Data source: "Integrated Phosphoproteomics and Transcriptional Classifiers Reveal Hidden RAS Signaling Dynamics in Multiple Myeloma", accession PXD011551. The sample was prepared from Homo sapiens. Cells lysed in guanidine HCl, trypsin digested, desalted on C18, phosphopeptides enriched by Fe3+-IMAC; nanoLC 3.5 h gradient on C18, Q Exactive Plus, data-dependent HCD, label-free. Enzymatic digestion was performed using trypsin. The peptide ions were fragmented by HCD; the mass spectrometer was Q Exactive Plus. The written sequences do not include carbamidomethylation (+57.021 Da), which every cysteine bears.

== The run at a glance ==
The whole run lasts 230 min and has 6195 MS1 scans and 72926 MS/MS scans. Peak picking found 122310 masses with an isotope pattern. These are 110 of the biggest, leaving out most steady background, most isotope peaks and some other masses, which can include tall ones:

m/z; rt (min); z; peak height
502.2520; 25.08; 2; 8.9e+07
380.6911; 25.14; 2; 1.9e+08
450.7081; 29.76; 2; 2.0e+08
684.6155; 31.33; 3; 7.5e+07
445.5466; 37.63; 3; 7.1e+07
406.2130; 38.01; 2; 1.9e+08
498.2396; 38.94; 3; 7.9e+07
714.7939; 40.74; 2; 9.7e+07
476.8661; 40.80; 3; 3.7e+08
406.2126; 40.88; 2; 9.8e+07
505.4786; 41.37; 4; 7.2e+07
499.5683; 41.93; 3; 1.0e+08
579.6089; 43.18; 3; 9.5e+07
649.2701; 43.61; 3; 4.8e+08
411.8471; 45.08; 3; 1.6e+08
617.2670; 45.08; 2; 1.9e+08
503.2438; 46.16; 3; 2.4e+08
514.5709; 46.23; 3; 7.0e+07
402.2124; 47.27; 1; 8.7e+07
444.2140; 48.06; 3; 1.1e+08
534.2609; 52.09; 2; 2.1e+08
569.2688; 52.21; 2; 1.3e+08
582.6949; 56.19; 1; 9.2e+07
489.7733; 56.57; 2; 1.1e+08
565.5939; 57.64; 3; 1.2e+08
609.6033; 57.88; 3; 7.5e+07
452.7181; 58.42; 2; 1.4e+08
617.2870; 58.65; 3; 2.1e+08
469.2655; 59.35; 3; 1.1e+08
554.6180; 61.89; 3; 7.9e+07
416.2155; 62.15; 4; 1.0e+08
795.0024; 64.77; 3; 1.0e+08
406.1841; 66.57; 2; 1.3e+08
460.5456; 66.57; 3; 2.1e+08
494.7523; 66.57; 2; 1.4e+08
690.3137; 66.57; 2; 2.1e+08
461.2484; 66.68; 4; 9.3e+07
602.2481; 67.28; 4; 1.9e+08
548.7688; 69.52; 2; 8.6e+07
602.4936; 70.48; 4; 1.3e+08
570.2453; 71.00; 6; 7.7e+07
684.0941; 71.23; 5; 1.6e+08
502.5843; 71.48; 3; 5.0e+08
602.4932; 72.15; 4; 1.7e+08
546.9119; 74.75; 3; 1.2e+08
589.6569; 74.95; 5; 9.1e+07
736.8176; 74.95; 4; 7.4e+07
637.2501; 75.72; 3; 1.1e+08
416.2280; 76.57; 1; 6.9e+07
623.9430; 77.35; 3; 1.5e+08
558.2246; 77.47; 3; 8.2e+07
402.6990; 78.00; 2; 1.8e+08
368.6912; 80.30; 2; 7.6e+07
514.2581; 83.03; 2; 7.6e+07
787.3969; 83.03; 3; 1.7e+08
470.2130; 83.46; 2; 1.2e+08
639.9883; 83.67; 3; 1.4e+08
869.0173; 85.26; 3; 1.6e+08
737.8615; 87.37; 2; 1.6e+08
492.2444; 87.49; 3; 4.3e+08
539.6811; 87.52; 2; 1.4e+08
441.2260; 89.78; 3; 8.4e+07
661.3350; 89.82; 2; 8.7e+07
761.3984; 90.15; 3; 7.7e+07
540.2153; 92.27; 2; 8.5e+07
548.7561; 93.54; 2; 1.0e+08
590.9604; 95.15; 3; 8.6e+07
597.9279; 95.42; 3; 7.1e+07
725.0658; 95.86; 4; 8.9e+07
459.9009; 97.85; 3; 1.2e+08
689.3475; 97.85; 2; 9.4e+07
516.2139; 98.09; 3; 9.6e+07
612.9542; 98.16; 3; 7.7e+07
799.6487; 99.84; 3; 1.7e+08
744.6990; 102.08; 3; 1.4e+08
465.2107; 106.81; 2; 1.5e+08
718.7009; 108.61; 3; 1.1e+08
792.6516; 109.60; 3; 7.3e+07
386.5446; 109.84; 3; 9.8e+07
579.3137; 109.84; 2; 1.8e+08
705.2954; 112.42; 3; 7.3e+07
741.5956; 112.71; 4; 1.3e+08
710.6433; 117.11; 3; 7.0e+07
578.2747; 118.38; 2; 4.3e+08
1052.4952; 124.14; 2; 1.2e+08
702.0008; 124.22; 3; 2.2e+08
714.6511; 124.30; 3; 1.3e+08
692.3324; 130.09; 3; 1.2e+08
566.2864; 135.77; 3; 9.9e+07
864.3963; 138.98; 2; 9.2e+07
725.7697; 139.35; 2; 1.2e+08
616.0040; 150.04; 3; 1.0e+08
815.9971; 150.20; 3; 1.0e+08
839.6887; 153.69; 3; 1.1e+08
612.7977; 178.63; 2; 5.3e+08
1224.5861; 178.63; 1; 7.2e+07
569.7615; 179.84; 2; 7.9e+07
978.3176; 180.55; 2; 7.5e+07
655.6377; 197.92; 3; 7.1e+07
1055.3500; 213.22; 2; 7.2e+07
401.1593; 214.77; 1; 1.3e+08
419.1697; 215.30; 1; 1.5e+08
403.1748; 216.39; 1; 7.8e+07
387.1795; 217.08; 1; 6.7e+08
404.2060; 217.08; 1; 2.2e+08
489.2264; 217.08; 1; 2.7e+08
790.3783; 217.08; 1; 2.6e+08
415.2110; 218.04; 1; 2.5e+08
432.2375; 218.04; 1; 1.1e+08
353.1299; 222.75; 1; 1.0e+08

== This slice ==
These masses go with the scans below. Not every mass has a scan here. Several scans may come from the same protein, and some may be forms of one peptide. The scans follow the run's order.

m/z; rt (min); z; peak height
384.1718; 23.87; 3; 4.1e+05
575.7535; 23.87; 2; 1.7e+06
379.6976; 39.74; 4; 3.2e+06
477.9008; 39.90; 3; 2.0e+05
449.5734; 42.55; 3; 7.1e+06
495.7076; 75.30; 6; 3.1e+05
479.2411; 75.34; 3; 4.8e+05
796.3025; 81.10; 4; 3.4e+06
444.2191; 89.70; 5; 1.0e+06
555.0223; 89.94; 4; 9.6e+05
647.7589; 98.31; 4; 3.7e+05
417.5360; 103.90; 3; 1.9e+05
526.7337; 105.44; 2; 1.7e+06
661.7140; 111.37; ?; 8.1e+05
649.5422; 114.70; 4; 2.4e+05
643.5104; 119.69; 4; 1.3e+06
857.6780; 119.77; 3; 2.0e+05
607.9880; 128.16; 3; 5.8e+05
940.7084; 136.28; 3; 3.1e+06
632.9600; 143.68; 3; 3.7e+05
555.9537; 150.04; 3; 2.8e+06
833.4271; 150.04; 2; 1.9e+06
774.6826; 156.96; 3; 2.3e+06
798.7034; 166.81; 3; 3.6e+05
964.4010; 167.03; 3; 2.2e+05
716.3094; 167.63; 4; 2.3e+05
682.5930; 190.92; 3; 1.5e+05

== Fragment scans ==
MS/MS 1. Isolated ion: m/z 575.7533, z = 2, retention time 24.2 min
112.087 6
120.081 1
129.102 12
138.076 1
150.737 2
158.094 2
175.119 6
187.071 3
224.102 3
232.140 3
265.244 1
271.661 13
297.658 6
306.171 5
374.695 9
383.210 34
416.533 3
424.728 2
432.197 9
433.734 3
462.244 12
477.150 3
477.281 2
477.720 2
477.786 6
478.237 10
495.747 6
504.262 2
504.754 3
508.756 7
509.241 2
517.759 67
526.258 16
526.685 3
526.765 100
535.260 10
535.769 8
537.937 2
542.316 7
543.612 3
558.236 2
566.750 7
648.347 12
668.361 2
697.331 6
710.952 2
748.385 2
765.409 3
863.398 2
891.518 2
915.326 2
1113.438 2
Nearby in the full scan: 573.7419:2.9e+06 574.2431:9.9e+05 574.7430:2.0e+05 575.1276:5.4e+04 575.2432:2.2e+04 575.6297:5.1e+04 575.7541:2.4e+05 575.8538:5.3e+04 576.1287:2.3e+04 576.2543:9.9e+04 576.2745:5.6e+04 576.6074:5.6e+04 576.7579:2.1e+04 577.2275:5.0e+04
Rank 1: EGTPGS[Phospho]PGRGR
Confidence in the match: 0.99
Annotation:
immonium R-NH3	112.087
y1-NH3	158.094
y1	175.119
b2	187.071
y2	232.140
y5++	271.661
y6-H3PO4++	306.171
y8-H3PO4++	383.210
y8++	432.197
y9-H3PO4++	433.734
y10-H3PO4++	462.244
p-H3PO4++	526.765
y5	542.316
p-H2O++	566.750
y7-H3PO4	668.361
y8-H3PO4	765.409

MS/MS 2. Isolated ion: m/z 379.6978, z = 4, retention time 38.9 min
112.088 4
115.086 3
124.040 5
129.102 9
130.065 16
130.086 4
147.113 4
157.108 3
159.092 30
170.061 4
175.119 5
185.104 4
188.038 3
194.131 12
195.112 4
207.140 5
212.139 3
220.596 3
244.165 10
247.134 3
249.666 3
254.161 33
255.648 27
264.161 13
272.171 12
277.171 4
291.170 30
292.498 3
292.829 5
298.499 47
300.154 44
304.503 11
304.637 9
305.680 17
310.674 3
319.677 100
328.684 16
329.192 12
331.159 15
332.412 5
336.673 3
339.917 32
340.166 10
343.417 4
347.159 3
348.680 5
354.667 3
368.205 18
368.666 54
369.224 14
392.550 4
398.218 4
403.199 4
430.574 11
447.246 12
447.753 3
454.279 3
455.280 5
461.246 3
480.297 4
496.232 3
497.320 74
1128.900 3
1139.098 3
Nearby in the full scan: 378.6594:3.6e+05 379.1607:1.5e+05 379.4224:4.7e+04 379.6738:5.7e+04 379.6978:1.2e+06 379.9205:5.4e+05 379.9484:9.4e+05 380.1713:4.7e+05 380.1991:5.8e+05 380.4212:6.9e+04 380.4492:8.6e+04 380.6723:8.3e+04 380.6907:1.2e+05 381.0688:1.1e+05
Rank 1: RRQS[Phospho]AGPWPRPK
Confidence in the match: 0.99
Annotation:
immonium R-NH3	112.088
y1-H2O	129.102
y1-NH3	130.086
y1	147.113
b2++	157.108
immonium W	159.092
y2	244.165
internal PR	254.161
b4-H3PO4++	255.648
b5-H3PO4++	291.170
b4++	304.637
b6-H3PO4++	319.677
b7-H3PO4++	368.205
b6++	368.666
b8-H3PO4++	461.246
y4-NH3	480.297
y4	497.320

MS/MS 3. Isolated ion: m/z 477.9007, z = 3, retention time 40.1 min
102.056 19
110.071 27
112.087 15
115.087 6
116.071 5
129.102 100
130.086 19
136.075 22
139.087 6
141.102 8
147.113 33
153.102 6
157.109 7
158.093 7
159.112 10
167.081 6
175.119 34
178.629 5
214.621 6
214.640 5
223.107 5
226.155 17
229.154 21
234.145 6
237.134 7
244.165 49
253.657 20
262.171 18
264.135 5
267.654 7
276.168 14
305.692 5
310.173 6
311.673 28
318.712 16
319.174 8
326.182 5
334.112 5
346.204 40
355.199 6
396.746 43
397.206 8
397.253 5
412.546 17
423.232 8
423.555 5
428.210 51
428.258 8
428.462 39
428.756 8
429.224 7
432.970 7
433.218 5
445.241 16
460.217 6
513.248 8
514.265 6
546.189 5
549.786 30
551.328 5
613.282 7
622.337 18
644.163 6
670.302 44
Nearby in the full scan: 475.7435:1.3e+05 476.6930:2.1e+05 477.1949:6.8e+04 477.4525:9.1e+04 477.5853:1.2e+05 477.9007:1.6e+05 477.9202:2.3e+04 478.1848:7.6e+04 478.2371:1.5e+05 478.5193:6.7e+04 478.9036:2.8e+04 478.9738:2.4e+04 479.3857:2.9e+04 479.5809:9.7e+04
Rank 1: KKPS[Phospho]GALGSESYK
Confidence in the match: 0.99
Annotation:
immonium E	102.056
b2++	129.102
y1-NH3	130.086
immonium Y	136.075
y1	147.113
b6-H3PO4++	276.168
y2	310.173
y3	397.206
p-H3PO4+++	445.241
b6-H3PO4	551.328
y5	613.282
y6	670.302

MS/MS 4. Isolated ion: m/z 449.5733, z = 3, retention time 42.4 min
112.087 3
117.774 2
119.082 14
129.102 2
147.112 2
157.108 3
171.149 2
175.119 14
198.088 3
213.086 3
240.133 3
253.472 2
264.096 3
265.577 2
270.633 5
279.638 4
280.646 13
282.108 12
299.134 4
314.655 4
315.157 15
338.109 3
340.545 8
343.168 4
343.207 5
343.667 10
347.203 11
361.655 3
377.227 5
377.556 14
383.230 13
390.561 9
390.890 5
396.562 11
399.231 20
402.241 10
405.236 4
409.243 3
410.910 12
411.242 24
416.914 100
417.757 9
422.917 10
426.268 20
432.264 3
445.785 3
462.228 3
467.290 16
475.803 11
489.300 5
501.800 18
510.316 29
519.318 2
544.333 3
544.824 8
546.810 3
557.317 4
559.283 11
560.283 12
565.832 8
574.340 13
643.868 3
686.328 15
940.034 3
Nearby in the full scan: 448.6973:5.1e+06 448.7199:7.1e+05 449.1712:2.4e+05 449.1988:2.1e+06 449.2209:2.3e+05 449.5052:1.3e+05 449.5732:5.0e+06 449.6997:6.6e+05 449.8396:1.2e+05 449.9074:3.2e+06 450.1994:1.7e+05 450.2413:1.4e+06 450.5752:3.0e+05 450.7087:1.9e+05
Rank 1: TQS[Phospho]VPVRRPAR
Confidence in the match: 0.95
Annotation:
immonium R-NH3	112.087
y1-H2O	157.108
y1	175.119
b2-NH3	213.086
b3-H3PO4	299.134
y3	343.207
p-H3PO4+++	416.914
y7-NH3++	417.757
y7++	426.268
y8-NH3++	467.290
y8++	475.803
y9-H3PO4++	510.316
y10-H3PO4++	574.340

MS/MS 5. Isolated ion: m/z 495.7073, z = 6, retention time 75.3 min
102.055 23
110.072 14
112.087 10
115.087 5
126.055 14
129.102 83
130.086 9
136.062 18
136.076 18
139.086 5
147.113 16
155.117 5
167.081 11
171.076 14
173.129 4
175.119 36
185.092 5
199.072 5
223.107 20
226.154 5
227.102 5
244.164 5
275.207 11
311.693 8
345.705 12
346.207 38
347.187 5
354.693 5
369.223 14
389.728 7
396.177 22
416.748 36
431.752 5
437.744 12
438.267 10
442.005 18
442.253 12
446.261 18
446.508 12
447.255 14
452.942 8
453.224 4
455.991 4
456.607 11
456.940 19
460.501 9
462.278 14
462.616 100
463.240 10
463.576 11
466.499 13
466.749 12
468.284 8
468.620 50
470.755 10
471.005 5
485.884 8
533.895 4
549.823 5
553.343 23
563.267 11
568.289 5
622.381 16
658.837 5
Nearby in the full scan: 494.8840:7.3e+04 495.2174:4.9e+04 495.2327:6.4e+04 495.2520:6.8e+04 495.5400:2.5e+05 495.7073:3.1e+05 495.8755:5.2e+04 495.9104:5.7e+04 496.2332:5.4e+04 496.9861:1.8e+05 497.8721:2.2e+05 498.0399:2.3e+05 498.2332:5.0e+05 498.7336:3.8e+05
Rank 1: not identified

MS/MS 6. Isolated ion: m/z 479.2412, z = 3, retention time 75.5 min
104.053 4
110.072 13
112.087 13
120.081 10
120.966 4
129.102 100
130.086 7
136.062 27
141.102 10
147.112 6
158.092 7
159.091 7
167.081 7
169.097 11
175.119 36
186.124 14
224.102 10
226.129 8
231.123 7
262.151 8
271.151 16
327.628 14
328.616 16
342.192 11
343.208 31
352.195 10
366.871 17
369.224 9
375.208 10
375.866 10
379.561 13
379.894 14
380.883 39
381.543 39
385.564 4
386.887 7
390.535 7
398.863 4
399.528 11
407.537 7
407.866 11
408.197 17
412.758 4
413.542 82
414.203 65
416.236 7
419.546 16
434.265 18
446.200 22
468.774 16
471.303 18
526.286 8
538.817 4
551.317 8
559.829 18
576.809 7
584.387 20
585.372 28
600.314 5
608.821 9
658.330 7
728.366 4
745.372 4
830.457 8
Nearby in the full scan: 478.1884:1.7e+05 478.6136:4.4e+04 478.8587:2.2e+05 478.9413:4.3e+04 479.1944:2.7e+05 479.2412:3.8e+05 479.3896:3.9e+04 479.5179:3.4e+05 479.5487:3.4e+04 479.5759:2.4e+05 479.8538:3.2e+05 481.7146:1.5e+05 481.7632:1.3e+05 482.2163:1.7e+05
Rank 1: GKTDS[Phospho]PWIKPAR
Confidence in the match: 0.99
Annotation:
immonium R-NH3	112.087
y1-NH3	158.092
immonium W	159.091
b2-NH3	169.097
y1	175.119
b2	186.124
y3	343.208
y7++	434.265
y8-H3PO4++	468.774
y4	471.303
y9-H3PO4++	526.286
y10-H3PO4++	576.809
y5	584.387

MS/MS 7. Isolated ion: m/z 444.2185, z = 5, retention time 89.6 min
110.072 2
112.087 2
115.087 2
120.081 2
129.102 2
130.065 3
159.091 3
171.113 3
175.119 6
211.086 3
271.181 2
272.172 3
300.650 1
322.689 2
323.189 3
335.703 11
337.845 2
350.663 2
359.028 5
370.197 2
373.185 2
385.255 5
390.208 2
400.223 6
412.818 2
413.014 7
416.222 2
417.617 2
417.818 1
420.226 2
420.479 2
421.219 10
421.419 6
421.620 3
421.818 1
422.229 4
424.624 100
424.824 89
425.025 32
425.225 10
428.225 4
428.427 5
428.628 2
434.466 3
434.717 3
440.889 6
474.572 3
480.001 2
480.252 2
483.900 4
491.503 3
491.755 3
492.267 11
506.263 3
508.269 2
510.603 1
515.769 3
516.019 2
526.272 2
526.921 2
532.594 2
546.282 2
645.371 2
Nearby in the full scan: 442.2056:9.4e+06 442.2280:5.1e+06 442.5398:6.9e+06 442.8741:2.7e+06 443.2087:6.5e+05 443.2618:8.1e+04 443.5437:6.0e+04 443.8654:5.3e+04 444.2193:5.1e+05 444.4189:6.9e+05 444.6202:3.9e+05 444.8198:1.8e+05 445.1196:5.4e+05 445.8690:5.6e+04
Rank 1: RSES[Phospho]WARPRPDEERPLR
Confidence in the match: 0.80
Could also be: RS[Phospho]ESWARPRPDEERPLR [0.15]
The site of the modification is ambiguous.
Annotation for the leading candidate:
immonium R-NH3	112.087
immonium W	159.091
y1	175.119
y4++	271.181
y5++	335.703
y8+++	337.845
b3	373.185
y3	385.255
y6++	400.223
y10+++	422.229
p-H3PO4^5	424.624
p-H3PO4^5 iso1	424.824
p-H3PO4^5 iso2	425.025
p-H3PO4^5 iso3	425.225
y8++	506.263

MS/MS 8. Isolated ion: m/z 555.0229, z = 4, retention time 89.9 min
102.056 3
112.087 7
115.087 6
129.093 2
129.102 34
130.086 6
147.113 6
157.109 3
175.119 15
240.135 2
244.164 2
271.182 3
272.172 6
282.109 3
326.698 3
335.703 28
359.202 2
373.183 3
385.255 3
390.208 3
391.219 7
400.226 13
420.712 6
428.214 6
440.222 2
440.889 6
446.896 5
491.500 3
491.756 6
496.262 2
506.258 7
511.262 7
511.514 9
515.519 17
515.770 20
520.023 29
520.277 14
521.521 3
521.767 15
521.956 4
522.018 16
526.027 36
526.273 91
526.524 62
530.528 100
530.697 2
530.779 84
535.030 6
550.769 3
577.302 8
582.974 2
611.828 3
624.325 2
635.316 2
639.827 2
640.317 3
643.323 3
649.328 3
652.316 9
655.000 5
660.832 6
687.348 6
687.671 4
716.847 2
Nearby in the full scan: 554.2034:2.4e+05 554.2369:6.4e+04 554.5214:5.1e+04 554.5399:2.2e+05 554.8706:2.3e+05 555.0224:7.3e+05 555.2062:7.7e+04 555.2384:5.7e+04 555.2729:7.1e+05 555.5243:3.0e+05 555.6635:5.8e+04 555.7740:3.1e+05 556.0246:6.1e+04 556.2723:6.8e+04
Rank 1: RSES[Phospho]WARPRPDEERPLR
Confidence in the match: 0.85
Could also be: RS[Phospho]ESWARPRPDEERPLR [0.15]
The site of the modification is ambiguous.
Annotation for the leading candidate:
immonium E	102.056
immonium R-NH3	112.087
y1-H2O	157.109
y1	175.119
y4++	271.182
y5-H2O++	326.698
y5++	335.703
b3	373.183
y3	385.255
y6-H2O++	391.219
y6++	400.226
b7-H3PO4++	428.214
y8++	506.258
p-H3PO4++++	530.528
p-H3PO4++++ iso1	530.779
p-NH3++++	550.769
y10-NH3++	624.325
b11-H3PO4++	660.832

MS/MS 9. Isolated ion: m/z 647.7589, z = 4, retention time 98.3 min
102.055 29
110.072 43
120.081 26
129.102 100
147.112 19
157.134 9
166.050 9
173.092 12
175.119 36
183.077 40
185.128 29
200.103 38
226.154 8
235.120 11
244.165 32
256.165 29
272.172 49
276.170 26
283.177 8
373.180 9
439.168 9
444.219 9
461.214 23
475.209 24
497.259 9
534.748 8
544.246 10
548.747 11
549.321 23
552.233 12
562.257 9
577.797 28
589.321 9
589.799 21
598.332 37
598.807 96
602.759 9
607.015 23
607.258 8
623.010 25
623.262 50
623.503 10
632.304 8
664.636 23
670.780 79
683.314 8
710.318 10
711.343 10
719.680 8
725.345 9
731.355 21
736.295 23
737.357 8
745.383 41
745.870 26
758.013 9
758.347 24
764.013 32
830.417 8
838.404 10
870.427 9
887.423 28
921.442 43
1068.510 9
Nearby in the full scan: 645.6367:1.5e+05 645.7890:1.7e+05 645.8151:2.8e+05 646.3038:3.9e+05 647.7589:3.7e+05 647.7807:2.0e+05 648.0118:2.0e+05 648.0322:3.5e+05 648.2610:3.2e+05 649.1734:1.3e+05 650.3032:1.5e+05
Rank 1: GREGPGEEHFEDMAS[Phospho]DEDM[Oxidation]KPK as its M+1 isotope
Confidence in the match: 0.80
Could also be: GREGPGEEHFEDM[Oxidation]AS[Phospho]DEDMKPK as its M+1 isotope [0.05]
The site of the modification is ambiguous.
Annotation for the leading candidate:
immonium E	102.055
immonium H	110.072
immonium F	120.081
y1-H2O	129.102
y1	147.112
y2-H2O	226.154
y2	244.165
y6-H2O++	373.180
b9++	475.209
b10++	548.747
p-H3PO4++++	623.010
p-H3PO4++++ iso1	623.262
b12++	670.780
b7	683.314
b13++	736.295

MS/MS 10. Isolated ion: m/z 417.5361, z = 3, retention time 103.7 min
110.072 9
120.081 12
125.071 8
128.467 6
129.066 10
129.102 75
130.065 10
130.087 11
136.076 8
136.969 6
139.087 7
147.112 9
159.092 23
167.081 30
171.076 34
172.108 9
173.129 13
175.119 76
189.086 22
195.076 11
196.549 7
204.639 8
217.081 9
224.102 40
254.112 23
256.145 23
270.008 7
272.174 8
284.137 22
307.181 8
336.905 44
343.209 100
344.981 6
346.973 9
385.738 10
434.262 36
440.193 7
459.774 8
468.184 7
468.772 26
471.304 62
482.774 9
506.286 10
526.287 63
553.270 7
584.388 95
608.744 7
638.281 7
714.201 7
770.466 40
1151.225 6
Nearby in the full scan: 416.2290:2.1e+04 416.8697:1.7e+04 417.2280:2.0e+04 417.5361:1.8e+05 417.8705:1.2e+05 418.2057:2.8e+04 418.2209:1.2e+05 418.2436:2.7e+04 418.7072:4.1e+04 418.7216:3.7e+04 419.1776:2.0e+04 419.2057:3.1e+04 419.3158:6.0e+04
Compared with scan 6, the neutral mass is about 185.12 Da lighter. The peaks in common include that scan's y1, y3, y4, y5 and y7++.
Rank 1: TDS[Phospho]PWIKPAR
Confidence in the match: 0.99
Annotation:
immonium W	159.092
y3++	172.108
y1	175.119
a2	189.086
b2	217.081
internal PW-CO	256.145
internal PW	284.137
y3	343.209
y6++	385.738
y7++	434.262
y8-H3PO4++	468.772
y4	471.304
y9-H3PO4++	526.287
y5	584.388
y6	770.466

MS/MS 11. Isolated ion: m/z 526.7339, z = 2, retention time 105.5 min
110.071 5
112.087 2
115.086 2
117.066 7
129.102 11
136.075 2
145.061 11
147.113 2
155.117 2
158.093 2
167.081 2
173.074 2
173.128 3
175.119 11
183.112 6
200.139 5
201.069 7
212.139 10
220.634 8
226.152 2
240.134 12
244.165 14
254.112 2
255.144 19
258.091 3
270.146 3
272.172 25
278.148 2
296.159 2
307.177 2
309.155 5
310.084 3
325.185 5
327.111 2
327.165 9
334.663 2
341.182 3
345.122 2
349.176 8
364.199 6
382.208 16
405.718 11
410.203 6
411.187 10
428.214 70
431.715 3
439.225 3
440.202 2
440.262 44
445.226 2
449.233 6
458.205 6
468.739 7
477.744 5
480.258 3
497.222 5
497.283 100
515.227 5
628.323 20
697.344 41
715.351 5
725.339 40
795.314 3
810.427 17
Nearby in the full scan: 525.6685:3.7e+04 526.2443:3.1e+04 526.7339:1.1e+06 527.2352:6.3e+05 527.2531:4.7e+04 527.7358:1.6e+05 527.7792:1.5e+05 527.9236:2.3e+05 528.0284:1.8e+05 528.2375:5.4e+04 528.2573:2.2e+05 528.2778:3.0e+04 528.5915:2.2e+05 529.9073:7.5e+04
Rank 1: GSLS[Phospho]MGPAPR
Confidence in the match: 0.99
Annotation:
immonium R-NH3	112.087
a2	117.066
b2	145.061
y1-NH3	158.093
y1	175.119
b3-H2O	240.134
y2-NH3	255.144
y2	272.172
b4-H3PO4	327.165
y7-H3PO4++	349.176
y8-H3PO4++	405.718
y4	440.262
y9-H3PO4++	449.233
b5-H3PO4	458.205
p-H3PO4++	477.744
y5-NH3	480.258
y5	497.283
b6-H3PO4	515.227
y6	628.323
y7-H3PO4	697.344
y7	795.314
y8-H3PO4	810.427

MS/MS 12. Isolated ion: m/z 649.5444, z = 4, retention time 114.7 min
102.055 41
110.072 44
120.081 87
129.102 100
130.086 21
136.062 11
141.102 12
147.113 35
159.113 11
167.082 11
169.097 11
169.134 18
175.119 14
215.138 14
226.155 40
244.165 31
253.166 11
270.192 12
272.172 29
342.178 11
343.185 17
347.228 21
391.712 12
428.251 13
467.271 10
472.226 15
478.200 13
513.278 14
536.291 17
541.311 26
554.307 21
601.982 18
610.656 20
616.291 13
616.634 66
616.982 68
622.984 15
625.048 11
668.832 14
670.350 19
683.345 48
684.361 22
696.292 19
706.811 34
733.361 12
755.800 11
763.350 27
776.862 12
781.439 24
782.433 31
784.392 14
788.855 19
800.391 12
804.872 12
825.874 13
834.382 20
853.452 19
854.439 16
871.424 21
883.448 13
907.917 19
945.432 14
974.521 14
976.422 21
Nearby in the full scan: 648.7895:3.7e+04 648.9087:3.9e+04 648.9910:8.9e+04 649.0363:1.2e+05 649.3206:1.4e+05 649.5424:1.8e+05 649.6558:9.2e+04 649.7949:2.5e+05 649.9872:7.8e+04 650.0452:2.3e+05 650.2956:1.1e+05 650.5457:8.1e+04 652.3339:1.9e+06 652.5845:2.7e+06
Rank 1: LRAGS[Phospho]SEFDSEHNLTSNEGHSLK
Confidence in the match: 0.65
Could also be: LRAGSS[Phospho]EFDSEHNLTSNEGHSLK [0.35]
The site of the modification is ambiguous.
Annotation for the leading candidate:
immonium E	102.055
immonium H	110.072
immonium F	120.081
y1-H2O	129.102
y1-NH3	130.086
y1	147.113
internal LT	215.138
b2-NH3	253.166
b2	270.192
b7-H3PO4++	342.178
y3	347.228
b5-H3PO4	467.271
y5	541.311
b6-H3PO4	554.307
p-H3PO4++++	625.048
y12++	668.832
y6	670.350
b7-H3PO4	683.345
b13-H3PO4++	706.811
b13++	755.800
b14-H3PO4++	763.350
y14++	776.862
y7	784.392
y15-NH3++	825.874
y15++	834.382
y8	871.424
y16++	907.917
b9-H3PO4	945.432

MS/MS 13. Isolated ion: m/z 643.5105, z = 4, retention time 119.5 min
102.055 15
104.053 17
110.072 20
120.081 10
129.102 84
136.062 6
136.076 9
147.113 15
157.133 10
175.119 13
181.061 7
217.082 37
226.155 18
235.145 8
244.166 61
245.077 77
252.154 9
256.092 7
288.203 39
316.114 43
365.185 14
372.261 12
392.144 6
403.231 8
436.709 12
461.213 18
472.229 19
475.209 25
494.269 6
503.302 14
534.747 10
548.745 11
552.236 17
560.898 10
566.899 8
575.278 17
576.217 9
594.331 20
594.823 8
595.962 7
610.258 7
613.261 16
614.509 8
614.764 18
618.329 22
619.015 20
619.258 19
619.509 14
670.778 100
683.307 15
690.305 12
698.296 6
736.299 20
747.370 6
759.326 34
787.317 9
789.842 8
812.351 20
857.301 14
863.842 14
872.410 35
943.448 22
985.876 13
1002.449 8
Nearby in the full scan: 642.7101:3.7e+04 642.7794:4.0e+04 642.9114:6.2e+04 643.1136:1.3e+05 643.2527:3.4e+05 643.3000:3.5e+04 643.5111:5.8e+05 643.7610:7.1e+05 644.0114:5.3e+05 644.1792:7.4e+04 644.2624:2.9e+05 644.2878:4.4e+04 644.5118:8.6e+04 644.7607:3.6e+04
Rank 1: GREGPGEEHFEDMAS[Phospho]DEDMKPK
Confidence in the match: 0.99
Annotation:
immonium E	102.055
immonium M	104.053
immonium H	110.072
immonium F	120.081
y1-H2O	129.102
y1	147.113
y2-H2O	226.155
y2	244.166
y4++	252.154
internal GEE	316.114
y6-H2O++	365.185
y3	372.261
internal FED	392.144
b9++	475.209
y4	503.302
b10++	548.745
b11++	613.261
y5	618.329
p-H3PO4++++	619.015
b12++	670.778
b7	683.307
b13++	736.299
y6	747.370
b8	812.351
b16-H3PO4++	863.842
b18-H3PO4++	985.876
y9-H3PO4	1002.449

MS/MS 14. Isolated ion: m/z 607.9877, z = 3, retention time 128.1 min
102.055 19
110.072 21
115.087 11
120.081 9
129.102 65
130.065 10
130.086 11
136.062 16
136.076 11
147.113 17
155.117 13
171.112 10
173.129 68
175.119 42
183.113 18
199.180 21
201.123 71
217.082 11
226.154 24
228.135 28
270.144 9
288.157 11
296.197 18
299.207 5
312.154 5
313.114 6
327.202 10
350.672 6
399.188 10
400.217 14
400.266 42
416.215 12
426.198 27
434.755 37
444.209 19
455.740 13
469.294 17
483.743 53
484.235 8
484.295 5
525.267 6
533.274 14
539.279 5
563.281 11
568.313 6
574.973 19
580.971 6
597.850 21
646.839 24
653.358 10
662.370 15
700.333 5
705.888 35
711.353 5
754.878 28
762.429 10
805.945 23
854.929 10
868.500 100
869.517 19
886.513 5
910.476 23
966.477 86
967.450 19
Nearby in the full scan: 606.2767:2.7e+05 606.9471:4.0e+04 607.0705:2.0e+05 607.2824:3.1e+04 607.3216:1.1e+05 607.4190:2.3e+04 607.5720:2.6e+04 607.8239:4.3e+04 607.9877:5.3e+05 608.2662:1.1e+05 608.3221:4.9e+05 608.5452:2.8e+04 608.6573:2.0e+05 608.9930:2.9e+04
Rank 1: LSLSEGGLVPSSKS[Phospho]PKR
Confidence in the match: 0.95
Annotation:
immonium E	102.055
internal GL	171.112
a2	173.129
y1	175.119
b2-H2O	183.113
b2	201.123
internal SE	217.082
internal PK	226.154
internal GGL	228.135
internal SLS-H2O	270.144
internal SLS	288.157
b3-H2O	296.197
internal GGLV	327.202
internal PSSK	400.217
y3	400.266
y8-H3PO4++	434.755
y8++	483.743
y9++	533.274
y12-H3PO4++	597.850
y12++	646.839
y13-H3PO4++	662.370
y14-H3PO4++	705.888
y13++	711.353
y14++	754.878
y15-H3PO4++	762.429
y16-H3PO4++	805.945
y16++	854.929
y8-H3PO4	868.500
y8	966.477

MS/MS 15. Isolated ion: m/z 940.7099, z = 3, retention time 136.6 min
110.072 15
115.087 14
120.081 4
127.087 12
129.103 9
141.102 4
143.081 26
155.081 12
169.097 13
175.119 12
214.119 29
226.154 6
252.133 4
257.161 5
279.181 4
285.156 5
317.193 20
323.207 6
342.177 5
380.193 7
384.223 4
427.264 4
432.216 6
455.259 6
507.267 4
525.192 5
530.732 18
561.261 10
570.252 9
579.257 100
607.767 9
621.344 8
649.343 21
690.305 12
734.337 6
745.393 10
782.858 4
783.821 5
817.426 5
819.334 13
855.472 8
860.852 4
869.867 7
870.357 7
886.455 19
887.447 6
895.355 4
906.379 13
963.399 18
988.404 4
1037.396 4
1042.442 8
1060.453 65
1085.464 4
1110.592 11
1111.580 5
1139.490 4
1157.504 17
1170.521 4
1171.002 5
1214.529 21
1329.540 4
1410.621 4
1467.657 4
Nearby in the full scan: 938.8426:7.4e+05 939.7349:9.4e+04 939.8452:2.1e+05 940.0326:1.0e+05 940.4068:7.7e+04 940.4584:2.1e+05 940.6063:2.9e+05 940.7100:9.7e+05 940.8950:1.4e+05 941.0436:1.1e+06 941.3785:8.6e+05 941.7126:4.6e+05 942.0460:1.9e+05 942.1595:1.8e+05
Rank 1: AAAAGLGHPAS[Phospho]PGGS[Phospho]EDGPPGSEEEDAAR
Confidence in the match: 0.99
Annotation:
immonium H	110.072
a2	115.087
internal PG-CO	127.087
internal PA-CO	141.102
b2	143.081
internal PG	155.081
internal PA	169.097
y1	175.119
b3	214.119
internal GPP	252.133
a4	257.161
b4	285.156
y3	317.193
b5	342.177
a6	427.264
y4	432.216
b6	455.259
y10++	530.732
y5	561.261
y11-H2O++	570.252
y11++	579.257
y12++	607.767
a8	621.344
b8	649.343
y6	690.305
b10	817.426
y18-H3PO4++	869.867
b11-H3PO4	886.455
y8	906.379
y9	963.399
y21-H3PO4++	1037.396
y10-H2O	1042.442
y10	1060.453
y11-H2O	1139.490
y11	1157.504
y12	1214.529

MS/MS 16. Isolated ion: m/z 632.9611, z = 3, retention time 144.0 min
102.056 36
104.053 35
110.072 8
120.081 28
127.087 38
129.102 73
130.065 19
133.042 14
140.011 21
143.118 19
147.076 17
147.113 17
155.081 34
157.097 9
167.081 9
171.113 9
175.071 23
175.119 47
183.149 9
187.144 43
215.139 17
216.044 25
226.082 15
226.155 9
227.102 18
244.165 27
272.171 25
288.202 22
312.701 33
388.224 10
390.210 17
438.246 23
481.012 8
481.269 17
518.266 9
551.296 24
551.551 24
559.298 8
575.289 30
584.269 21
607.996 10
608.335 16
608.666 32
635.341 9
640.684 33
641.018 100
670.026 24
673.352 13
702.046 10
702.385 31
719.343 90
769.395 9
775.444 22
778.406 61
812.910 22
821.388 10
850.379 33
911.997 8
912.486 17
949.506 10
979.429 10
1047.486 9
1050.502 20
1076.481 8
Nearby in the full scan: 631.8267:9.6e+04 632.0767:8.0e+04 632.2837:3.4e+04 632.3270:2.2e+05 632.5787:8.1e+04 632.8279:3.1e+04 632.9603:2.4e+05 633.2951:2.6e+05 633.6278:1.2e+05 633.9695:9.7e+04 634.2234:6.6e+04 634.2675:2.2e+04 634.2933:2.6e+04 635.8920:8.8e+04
Rank 1: SSS[Phospho]PIRLPEMSGGQTNR
Confidence in the match: 0.98
Annotation:
immonium E	102.056
immonium M	104.053
a2	147.076
b2	175.071
y1	175.119
y3	390.210
y4	518.266
y5	575.289
y7	719.343
y14-H2O++	769.395
y14++	778.406
y15-H3PO4++	812.910
b7	821.388
y8	850.379
b9-H3PO4	949.506
y9	979.429
b9	1047.486
y10	1076.481

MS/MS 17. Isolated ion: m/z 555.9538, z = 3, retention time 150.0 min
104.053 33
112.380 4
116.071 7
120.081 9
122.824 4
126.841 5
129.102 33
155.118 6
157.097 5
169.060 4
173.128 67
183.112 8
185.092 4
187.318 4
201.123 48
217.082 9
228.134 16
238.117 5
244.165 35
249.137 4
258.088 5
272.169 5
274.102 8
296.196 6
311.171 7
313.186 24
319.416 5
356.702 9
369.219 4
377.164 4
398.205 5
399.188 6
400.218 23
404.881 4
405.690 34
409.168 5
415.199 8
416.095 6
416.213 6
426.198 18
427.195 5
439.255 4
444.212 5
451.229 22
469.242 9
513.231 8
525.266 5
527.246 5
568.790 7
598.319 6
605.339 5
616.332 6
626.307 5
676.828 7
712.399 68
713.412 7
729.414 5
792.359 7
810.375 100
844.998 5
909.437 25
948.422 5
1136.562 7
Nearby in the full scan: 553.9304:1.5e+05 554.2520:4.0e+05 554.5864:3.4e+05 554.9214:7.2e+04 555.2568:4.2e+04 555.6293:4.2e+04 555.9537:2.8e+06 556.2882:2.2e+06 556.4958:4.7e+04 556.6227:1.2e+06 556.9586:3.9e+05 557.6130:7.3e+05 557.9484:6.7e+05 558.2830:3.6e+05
Against scan 14, this peptide measures about 156.10 Da lighter. The peaks in common include scan 14's b2. Moved by the same mass, divided by the ion's charge: scan 14's y3 to 244.165 (y2 here), y8 to 810.375 (y7 here), y8++ to 405.690 (y7++ here), y12++ to 568.790 (y11++ here), y14++ to 676.828 (y13++ here).
Rank 1: LSLSEGGLVPSSKS[Phospho]PK
Confidence in the match: 0.90
Annotation:
y1-H2O	129.102
y3-H3PO4++	157.097
a2	173.128
b2-H2O	183.112
internal PS	185.092
b2	201.123
internal SE	217.082
internal GGL	228.134
y2	244.165
internal SEG	274.102
b3-H2O	296.196
y3-H3PO4	313.186
y7-H3PO4++	356.702
internal PSSK	400.218
y7++	405.690
y11++	568.790
b7-H2O	626.307
y13++	676.828
y7-H3PO4	712.399
y7-H2O	792.359
y7	810.375
y8	909.437
y11	1136.562

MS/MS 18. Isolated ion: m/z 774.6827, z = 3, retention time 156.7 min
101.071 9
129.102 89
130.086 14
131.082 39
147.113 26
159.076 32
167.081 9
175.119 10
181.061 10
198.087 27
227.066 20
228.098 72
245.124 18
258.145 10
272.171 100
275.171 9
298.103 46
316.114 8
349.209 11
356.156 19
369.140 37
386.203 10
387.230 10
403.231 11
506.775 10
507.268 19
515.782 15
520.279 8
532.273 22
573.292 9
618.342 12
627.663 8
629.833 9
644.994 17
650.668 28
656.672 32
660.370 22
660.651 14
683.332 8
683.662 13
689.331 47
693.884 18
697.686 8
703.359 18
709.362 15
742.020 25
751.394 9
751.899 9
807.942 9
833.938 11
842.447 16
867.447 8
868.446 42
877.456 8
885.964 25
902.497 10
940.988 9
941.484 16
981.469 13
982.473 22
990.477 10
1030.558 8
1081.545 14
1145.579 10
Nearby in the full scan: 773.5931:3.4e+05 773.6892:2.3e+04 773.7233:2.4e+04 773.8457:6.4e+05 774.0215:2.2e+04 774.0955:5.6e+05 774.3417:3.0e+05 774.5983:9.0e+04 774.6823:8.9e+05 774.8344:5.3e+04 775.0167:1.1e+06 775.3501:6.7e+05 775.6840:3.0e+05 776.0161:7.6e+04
Rank 1: SAS[Phospho]QSS[Phospho]LDKLDQELKEQQK
Confidence in the match: 0.85
Could also be: SAS[Phospho]QS[Phospho]SLDKLDQELKEQQK [0.05]; S[Phospho]ASQSS[Phospho]LDKLDQELKEQQK [0.05]
The site of the modification is ambiguous.
Annotation for the leading candidate:
immonium Q	101.071
y1-H2O	129.102
y1-NH3	130.086
a2	131.082
y1	147.113
b2	159.076
b3-H3PO4	228.098
y2-NH3	258.145
y2	275.171
b4-H3PO4	356.156
y3-NH3	386.203
y6++	387.230
y3	403.231
y8-H2O++	506.775
y8-NH3++	507.268
y8++	515.782
y4	532.273
y9++	573.292
y10++	629.833
y5	660.370
y11++	693.884
p-H3PO4+++	742.020
y12++	751.394
y12++ iso1	751.899
y13++	807.942
y14-H3PO4++	842.447
y15-H3PO4++	885.964
y7	902.497
y16-NH3++	990.477
y8	1030.558
y9	1145.579

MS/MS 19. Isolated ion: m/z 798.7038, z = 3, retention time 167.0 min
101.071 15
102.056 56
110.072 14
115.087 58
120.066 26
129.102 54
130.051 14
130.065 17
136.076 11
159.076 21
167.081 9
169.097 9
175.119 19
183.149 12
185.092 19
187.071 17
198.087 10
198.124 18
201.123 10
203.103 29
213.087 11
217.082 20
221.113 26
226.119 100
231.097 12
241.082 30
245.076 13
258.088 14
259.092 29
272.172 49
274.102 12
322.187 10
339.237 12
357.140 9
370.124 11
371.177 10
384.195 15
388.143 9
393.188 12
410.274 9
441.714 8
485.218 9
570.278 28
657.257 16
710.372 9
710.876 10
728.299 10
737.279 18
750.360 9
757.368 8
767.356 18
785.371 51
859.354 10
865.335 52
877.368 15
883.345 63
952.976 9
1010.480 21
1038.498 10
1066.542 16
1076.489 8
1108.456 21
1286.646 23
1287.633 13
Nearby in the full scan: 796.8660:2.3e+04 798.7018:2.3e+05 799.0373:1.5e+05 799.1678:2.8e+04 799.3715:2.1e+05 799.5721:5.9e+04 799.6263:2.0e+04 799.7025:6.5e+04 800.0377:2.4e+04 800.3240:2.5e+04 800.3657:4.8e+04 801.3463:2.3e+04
Rank 1: TRGS[Phospho]WSQPQPLKAPCLNGDTT
Confidence in the match: 0.70
Could also be: T[Phospho]RGSWSQPQPLKAPCLNGDTT [0.20]
The site of the modification is ambiguous.
Annotation for the leading candidate:
immonium Q	101.071
y1-H2O	102.056
y1	120.066
y2-H2O	203.103
y2	221.113
internal GDT	274.102
internal PLK	339.237
internal PCL	371.177
b4-H3PO4	384.195
internal NGDT	388.143
b7-H3PO4++	393.188
internal PLKA	410.274
b8-H3PO4++	441.714
internal PCLN	485.218
b5-H3PO4	570.278
b13-H3PO4++	710.372
b13-H3PO4++ iso1	710.876
b6-H2O	737.279
b13-H2O++	750.360
b7-H3PO4	785.371
y8-H2O	859.354
b7-H2O	865.335
y8	877.368
b7	883.345
b9-H3PO4	1010.480
b19-H3PO4++	1038.498
y10	1076.489
b9	1108.456
y12	1286.646

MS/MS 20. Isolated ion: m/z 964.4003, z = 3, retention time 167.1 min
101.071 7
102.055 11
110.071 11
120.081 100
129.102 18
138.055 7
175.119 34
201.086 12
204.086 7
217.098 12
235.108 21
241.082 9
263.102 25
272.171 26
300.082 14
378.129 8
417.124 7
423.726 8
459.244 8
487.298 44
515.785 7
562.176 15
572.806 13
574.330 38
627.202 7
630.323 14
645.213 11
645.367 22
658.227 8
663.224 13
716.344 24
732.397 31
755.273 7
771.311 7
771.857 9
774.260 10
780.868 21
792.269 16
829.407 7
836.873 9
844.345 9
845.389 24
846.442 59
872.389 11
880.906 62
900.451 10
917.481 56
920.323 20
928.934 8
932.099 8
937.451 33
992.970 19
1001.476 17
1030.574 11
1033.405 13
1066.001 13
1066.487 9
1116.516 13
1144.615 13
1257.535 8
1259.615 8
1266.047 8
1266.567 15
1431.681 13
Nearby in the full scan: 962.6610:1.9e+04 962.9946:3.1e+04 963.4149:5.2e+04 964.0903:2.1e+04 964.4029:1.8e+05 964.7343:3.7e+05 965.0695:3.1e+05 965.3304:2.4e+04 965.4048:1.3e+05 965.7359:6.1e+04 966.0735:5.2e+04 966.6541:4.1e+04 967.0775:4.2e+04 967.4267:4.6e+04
Rank 1: FDDS[Phospho]DTEQIAEEGDDNLANSASPSKR
Confidence in the match: 0.95
Annotation:
immonium Q	101.071
immonium E	102.055
immonium F	120.081
y1	175.119
internal AE	201.086
a2	235.108
b2	263.102
b3	378.129
internal EGDD	417.124
y8++	423.726
y9++	459.244
y4	487.298
y10++	515.785
b5-H3PO4	562.176
y11++	572.806
y5	574.330
y12++	630.323
y6	645.367
b6-H3PO4	663.224
y14++	716.344
y7	732.397
y15-H2O++	771.857
y15++	780.868
b7-H3PO4	792.269
y16-NH3++	836.873
y16++	845.389
y8	846.442
y17-NH3++	872.389
y17++	880.906
y9-NH3	900.451
y9	917.481
b8-H3PO4	920.323
y18-NH3++	928.934
y18++	937.451
y19-NH3++	992.970
y19++	1001.476
b9-H3PO4	1033.405
y20++	1066.001
y21++	1116.516
y11	1144.615
y23++	1257.535
y14	1431.681

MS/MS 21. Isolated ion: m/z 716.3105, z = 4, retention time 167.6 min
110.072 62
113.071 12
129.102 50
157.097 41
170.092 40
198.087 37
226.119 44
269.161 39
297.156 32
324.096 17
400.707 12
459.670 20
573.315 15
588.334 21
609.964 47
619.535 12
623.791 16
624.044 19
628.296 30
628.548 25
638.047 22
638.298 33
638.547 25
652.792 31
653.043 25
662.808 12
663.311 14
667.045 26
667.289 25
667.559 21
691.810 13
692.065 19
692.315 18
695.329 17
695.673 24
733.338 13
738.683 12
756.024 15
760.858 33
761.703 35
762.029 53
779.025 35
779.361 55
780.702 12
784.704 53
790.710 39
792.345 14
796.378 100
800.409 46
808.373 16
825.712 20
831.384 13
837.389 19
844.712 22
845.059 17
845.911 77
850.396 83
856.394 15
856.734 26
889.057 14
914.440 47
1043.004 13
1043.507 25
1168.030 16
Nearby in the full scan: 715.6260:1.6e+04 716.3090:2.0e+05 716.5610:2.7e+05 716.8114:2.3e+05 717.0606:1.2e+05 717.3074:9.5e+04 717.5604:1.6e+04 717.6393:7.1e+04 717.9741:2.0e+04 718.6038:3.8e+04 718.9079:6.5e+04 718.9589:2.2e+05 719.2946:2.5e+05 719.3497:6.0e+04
Rank 1: VGS[Phospho]AS[Phospho]SEGSIHVAMGNFRDPDRMPGK
Confidence in the match: 0.40
Could also be: VGS[Phospho]ASS[Phospho]EGSIHVAMGNFRDPDRMPGK [0.40]; VGS[Phospho]ASSEGS[Phospho]IHVAMGNFRDPDRMPGK [0.05]; something unlisted [0.15]
The site of the modification is ambiguous.
Annotation for the leading candidate:
immonium H	110.072
a2	129.102
b2	157.097
b3-H3PO4	226.119
b4-H3PO4	297.156
b3	324.096
y7++	400.707
y5	588.334
y16+++	609.964
p-H3PO4++++	691.810
p-H3PO4++++ iso1	692.065
p-H3PO4++++ iso2	692.315
y12++	695.329
y19+++	695.673
y20+++	738.683
y13++	760.858
y14++	796.378
y7	800.409
y15-NH3++	837.389
y15++	845.911
y16++	914.440
y19++	1043.004
y19++ iso1	1043.507

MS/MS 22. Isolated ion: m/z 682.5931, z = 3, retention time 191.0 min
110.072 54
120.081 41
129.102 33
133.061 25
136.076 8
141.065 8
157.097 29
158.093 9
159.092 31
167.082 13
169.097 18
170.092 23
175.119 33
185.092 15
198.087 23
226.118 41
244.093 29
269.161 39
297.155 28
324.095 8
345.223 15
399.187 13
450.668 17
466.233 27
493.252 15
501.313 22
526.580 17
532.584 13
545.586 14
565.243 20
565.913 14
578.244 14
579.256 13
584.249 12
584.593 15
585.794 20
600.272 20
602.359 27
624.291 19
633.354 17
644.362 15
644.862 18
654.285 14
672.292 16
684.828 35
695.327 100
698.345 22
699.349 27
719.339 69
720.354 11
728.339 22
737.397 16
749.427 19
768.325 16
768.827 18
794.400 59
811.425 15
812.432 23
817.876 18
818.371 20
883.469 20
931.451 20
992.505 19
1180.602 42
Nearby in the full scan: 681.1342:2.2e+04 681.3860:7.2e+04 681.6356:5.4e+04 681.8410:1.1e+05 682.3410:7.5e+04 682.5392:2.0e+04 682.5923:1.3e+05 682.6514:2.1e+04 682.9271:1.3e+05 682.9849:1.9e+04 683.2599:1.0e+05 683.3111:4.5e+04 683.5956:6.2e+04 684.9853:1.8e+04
Rank 1: VGS[Phospho]ASS[Phospho]EGS[Phospho]IHVAMGNFR
Confidence in the match: 0.60
Could also be: VGS[Phospho]AS[Phospho]SEGS[Phospho]IHVAMGNFR [0.30]
The site of the modification is ambiguous.
Annotation for the leading candidate:
immonium H	110.072
immonium F	120.081
a2	129.102
b2	157.097
y1-NH3	158.093
y1	175.119
b3-H3PO4	226.118
b4-H3PO4	297.155
b3	324.095
y8++	466.233
y4	493.252
y11-H3PO4++	585.794
y5	624.291
y6	695.327
y7	794.400
y8	931.451

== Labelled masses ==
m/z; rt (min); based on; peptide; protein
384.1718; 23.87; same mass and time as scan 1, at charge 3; EGTPGS[Phospho]PGRGR; ARID3A
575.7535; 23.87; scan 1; EGTPGS[Phospho]PGRGR; ARID3A
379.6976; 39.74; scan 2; RRQS[Phospho]AGPWPRPK; RASAL3
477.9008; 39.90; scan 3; KKPS[Phospho]GALGSESYK; EHMT1
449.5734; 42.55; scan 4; TQS[Phospho]VPVRRPAR; RASAL3
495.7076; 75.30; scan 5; unassigned; -
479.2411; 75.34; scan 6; GKTDS[Phospho]PWIKPAR; EHMT1
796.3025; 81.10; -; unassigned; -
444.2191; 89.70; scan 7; RSES[Phospho]WARPRPDEERPLR (site uncertain); RASAL3
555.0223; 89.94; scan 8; RSES[Phospho]WARPRPDEERPLR (site uncertain); RASAL3
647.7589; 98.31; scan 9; GREGPGEEHFEDMAS[Phospho]DEDM[Oxidation]KPK as its M+1 isotope (site uncertain); ARID3A
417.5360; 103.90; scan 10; TDS[Phospho]PWIKPAR; EHMT1
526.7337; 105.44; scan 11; GSLS[Phospho]MGPAPR; RASAL3
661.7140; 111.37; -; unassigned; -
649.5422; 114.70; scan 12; LRAGS[Phospho]SEFDSEHNLTSNEGHSLK (site uncertain); RASAL3
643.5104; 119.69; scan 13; GREGPGEEHFEDMAS[Phospho]DEDMKPK; ARID3A
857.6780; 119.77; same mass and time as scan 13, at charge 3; GREGPGEEHFEDMAS[Phospho]DEDMKPK; ARID3A
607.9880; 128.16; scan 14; LSLSEGGLVPSSKS[Phospho]PKR; CHMP7
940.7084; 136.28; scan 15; AAAAGLGHPAS[Phospho]PGGS[Phospho]EDGPPGSEEEDAAR; ARID3A
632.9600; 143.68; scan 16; SSS[Phospho]PIRLPEMSGGQTNR; PIKFYVE
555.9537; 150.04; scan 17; LSLSEGGLVPSSKS[Phospho]PK; CHMP7
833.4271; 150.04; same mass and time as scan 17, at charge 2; LSLSEGGLVPSSKS[Phospho]PK; CHMP7
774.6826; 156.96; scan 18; SAS[Phospho]QSS[Phospho]LDKLDQELKEQQK (site uncertain); SPAG9
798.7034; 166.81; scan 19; TRGS[Phospho]WSQPQPLKAPCLNGDTT (site uncertain); RASAL3
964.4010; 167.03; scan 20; FDDS[Phospho]DTEQIAEEGDDNLANSASPSKR; PIKFYVE
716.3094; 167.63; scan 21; VGS[Phospho]AS[Phospho]SEGSIHVAMGNFRDPDRMPGK (site uncertain); RASAL3
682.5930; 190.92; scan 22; VGS[Phospho]ASS[Phospho]EGS[Phospho]IHVAMGNFR (site uncertain); RASAL3

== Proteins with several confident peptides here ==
- Scans 1, 9, 13 and 15: 3 peptides of AT-rich interactive domain-containing protein 3A (ARID3A, Q99856). These scans cover residues 67-126 of its 593 residues.
- Scans 2, 4, 7, 8, 11, 12, 19, 21 and 22: 8 peptides of RAS protein activator like-3 (RASAL3, Q86YV0). These scans cover residues 162-187, 793-809, 817-849, 940-962 and 991-1011 of its 1011 residues.
- Scans 3, 6 and 10: 3 peptides of Histone-lysine N-methyltransferase EHMT1 (EHMT1, Q9H9B1). These scans cover residues 431-442 and 450-462 of its 1298 residues.
- Scans 14 and 17: 2 peptides of Charged multivesicular body protein 7 (CHMP7, Q8WUX9). These scans cover residues 428-444 of its 453 residues.
- Scans 16 and 20: 2 peptides of 1-phosphatidylinositol 3-phosphate 5-kinase (PIKFYVE, Q9Y2I7). These scans cover residues 472-497 and 1712-1728 of its 2098 residues.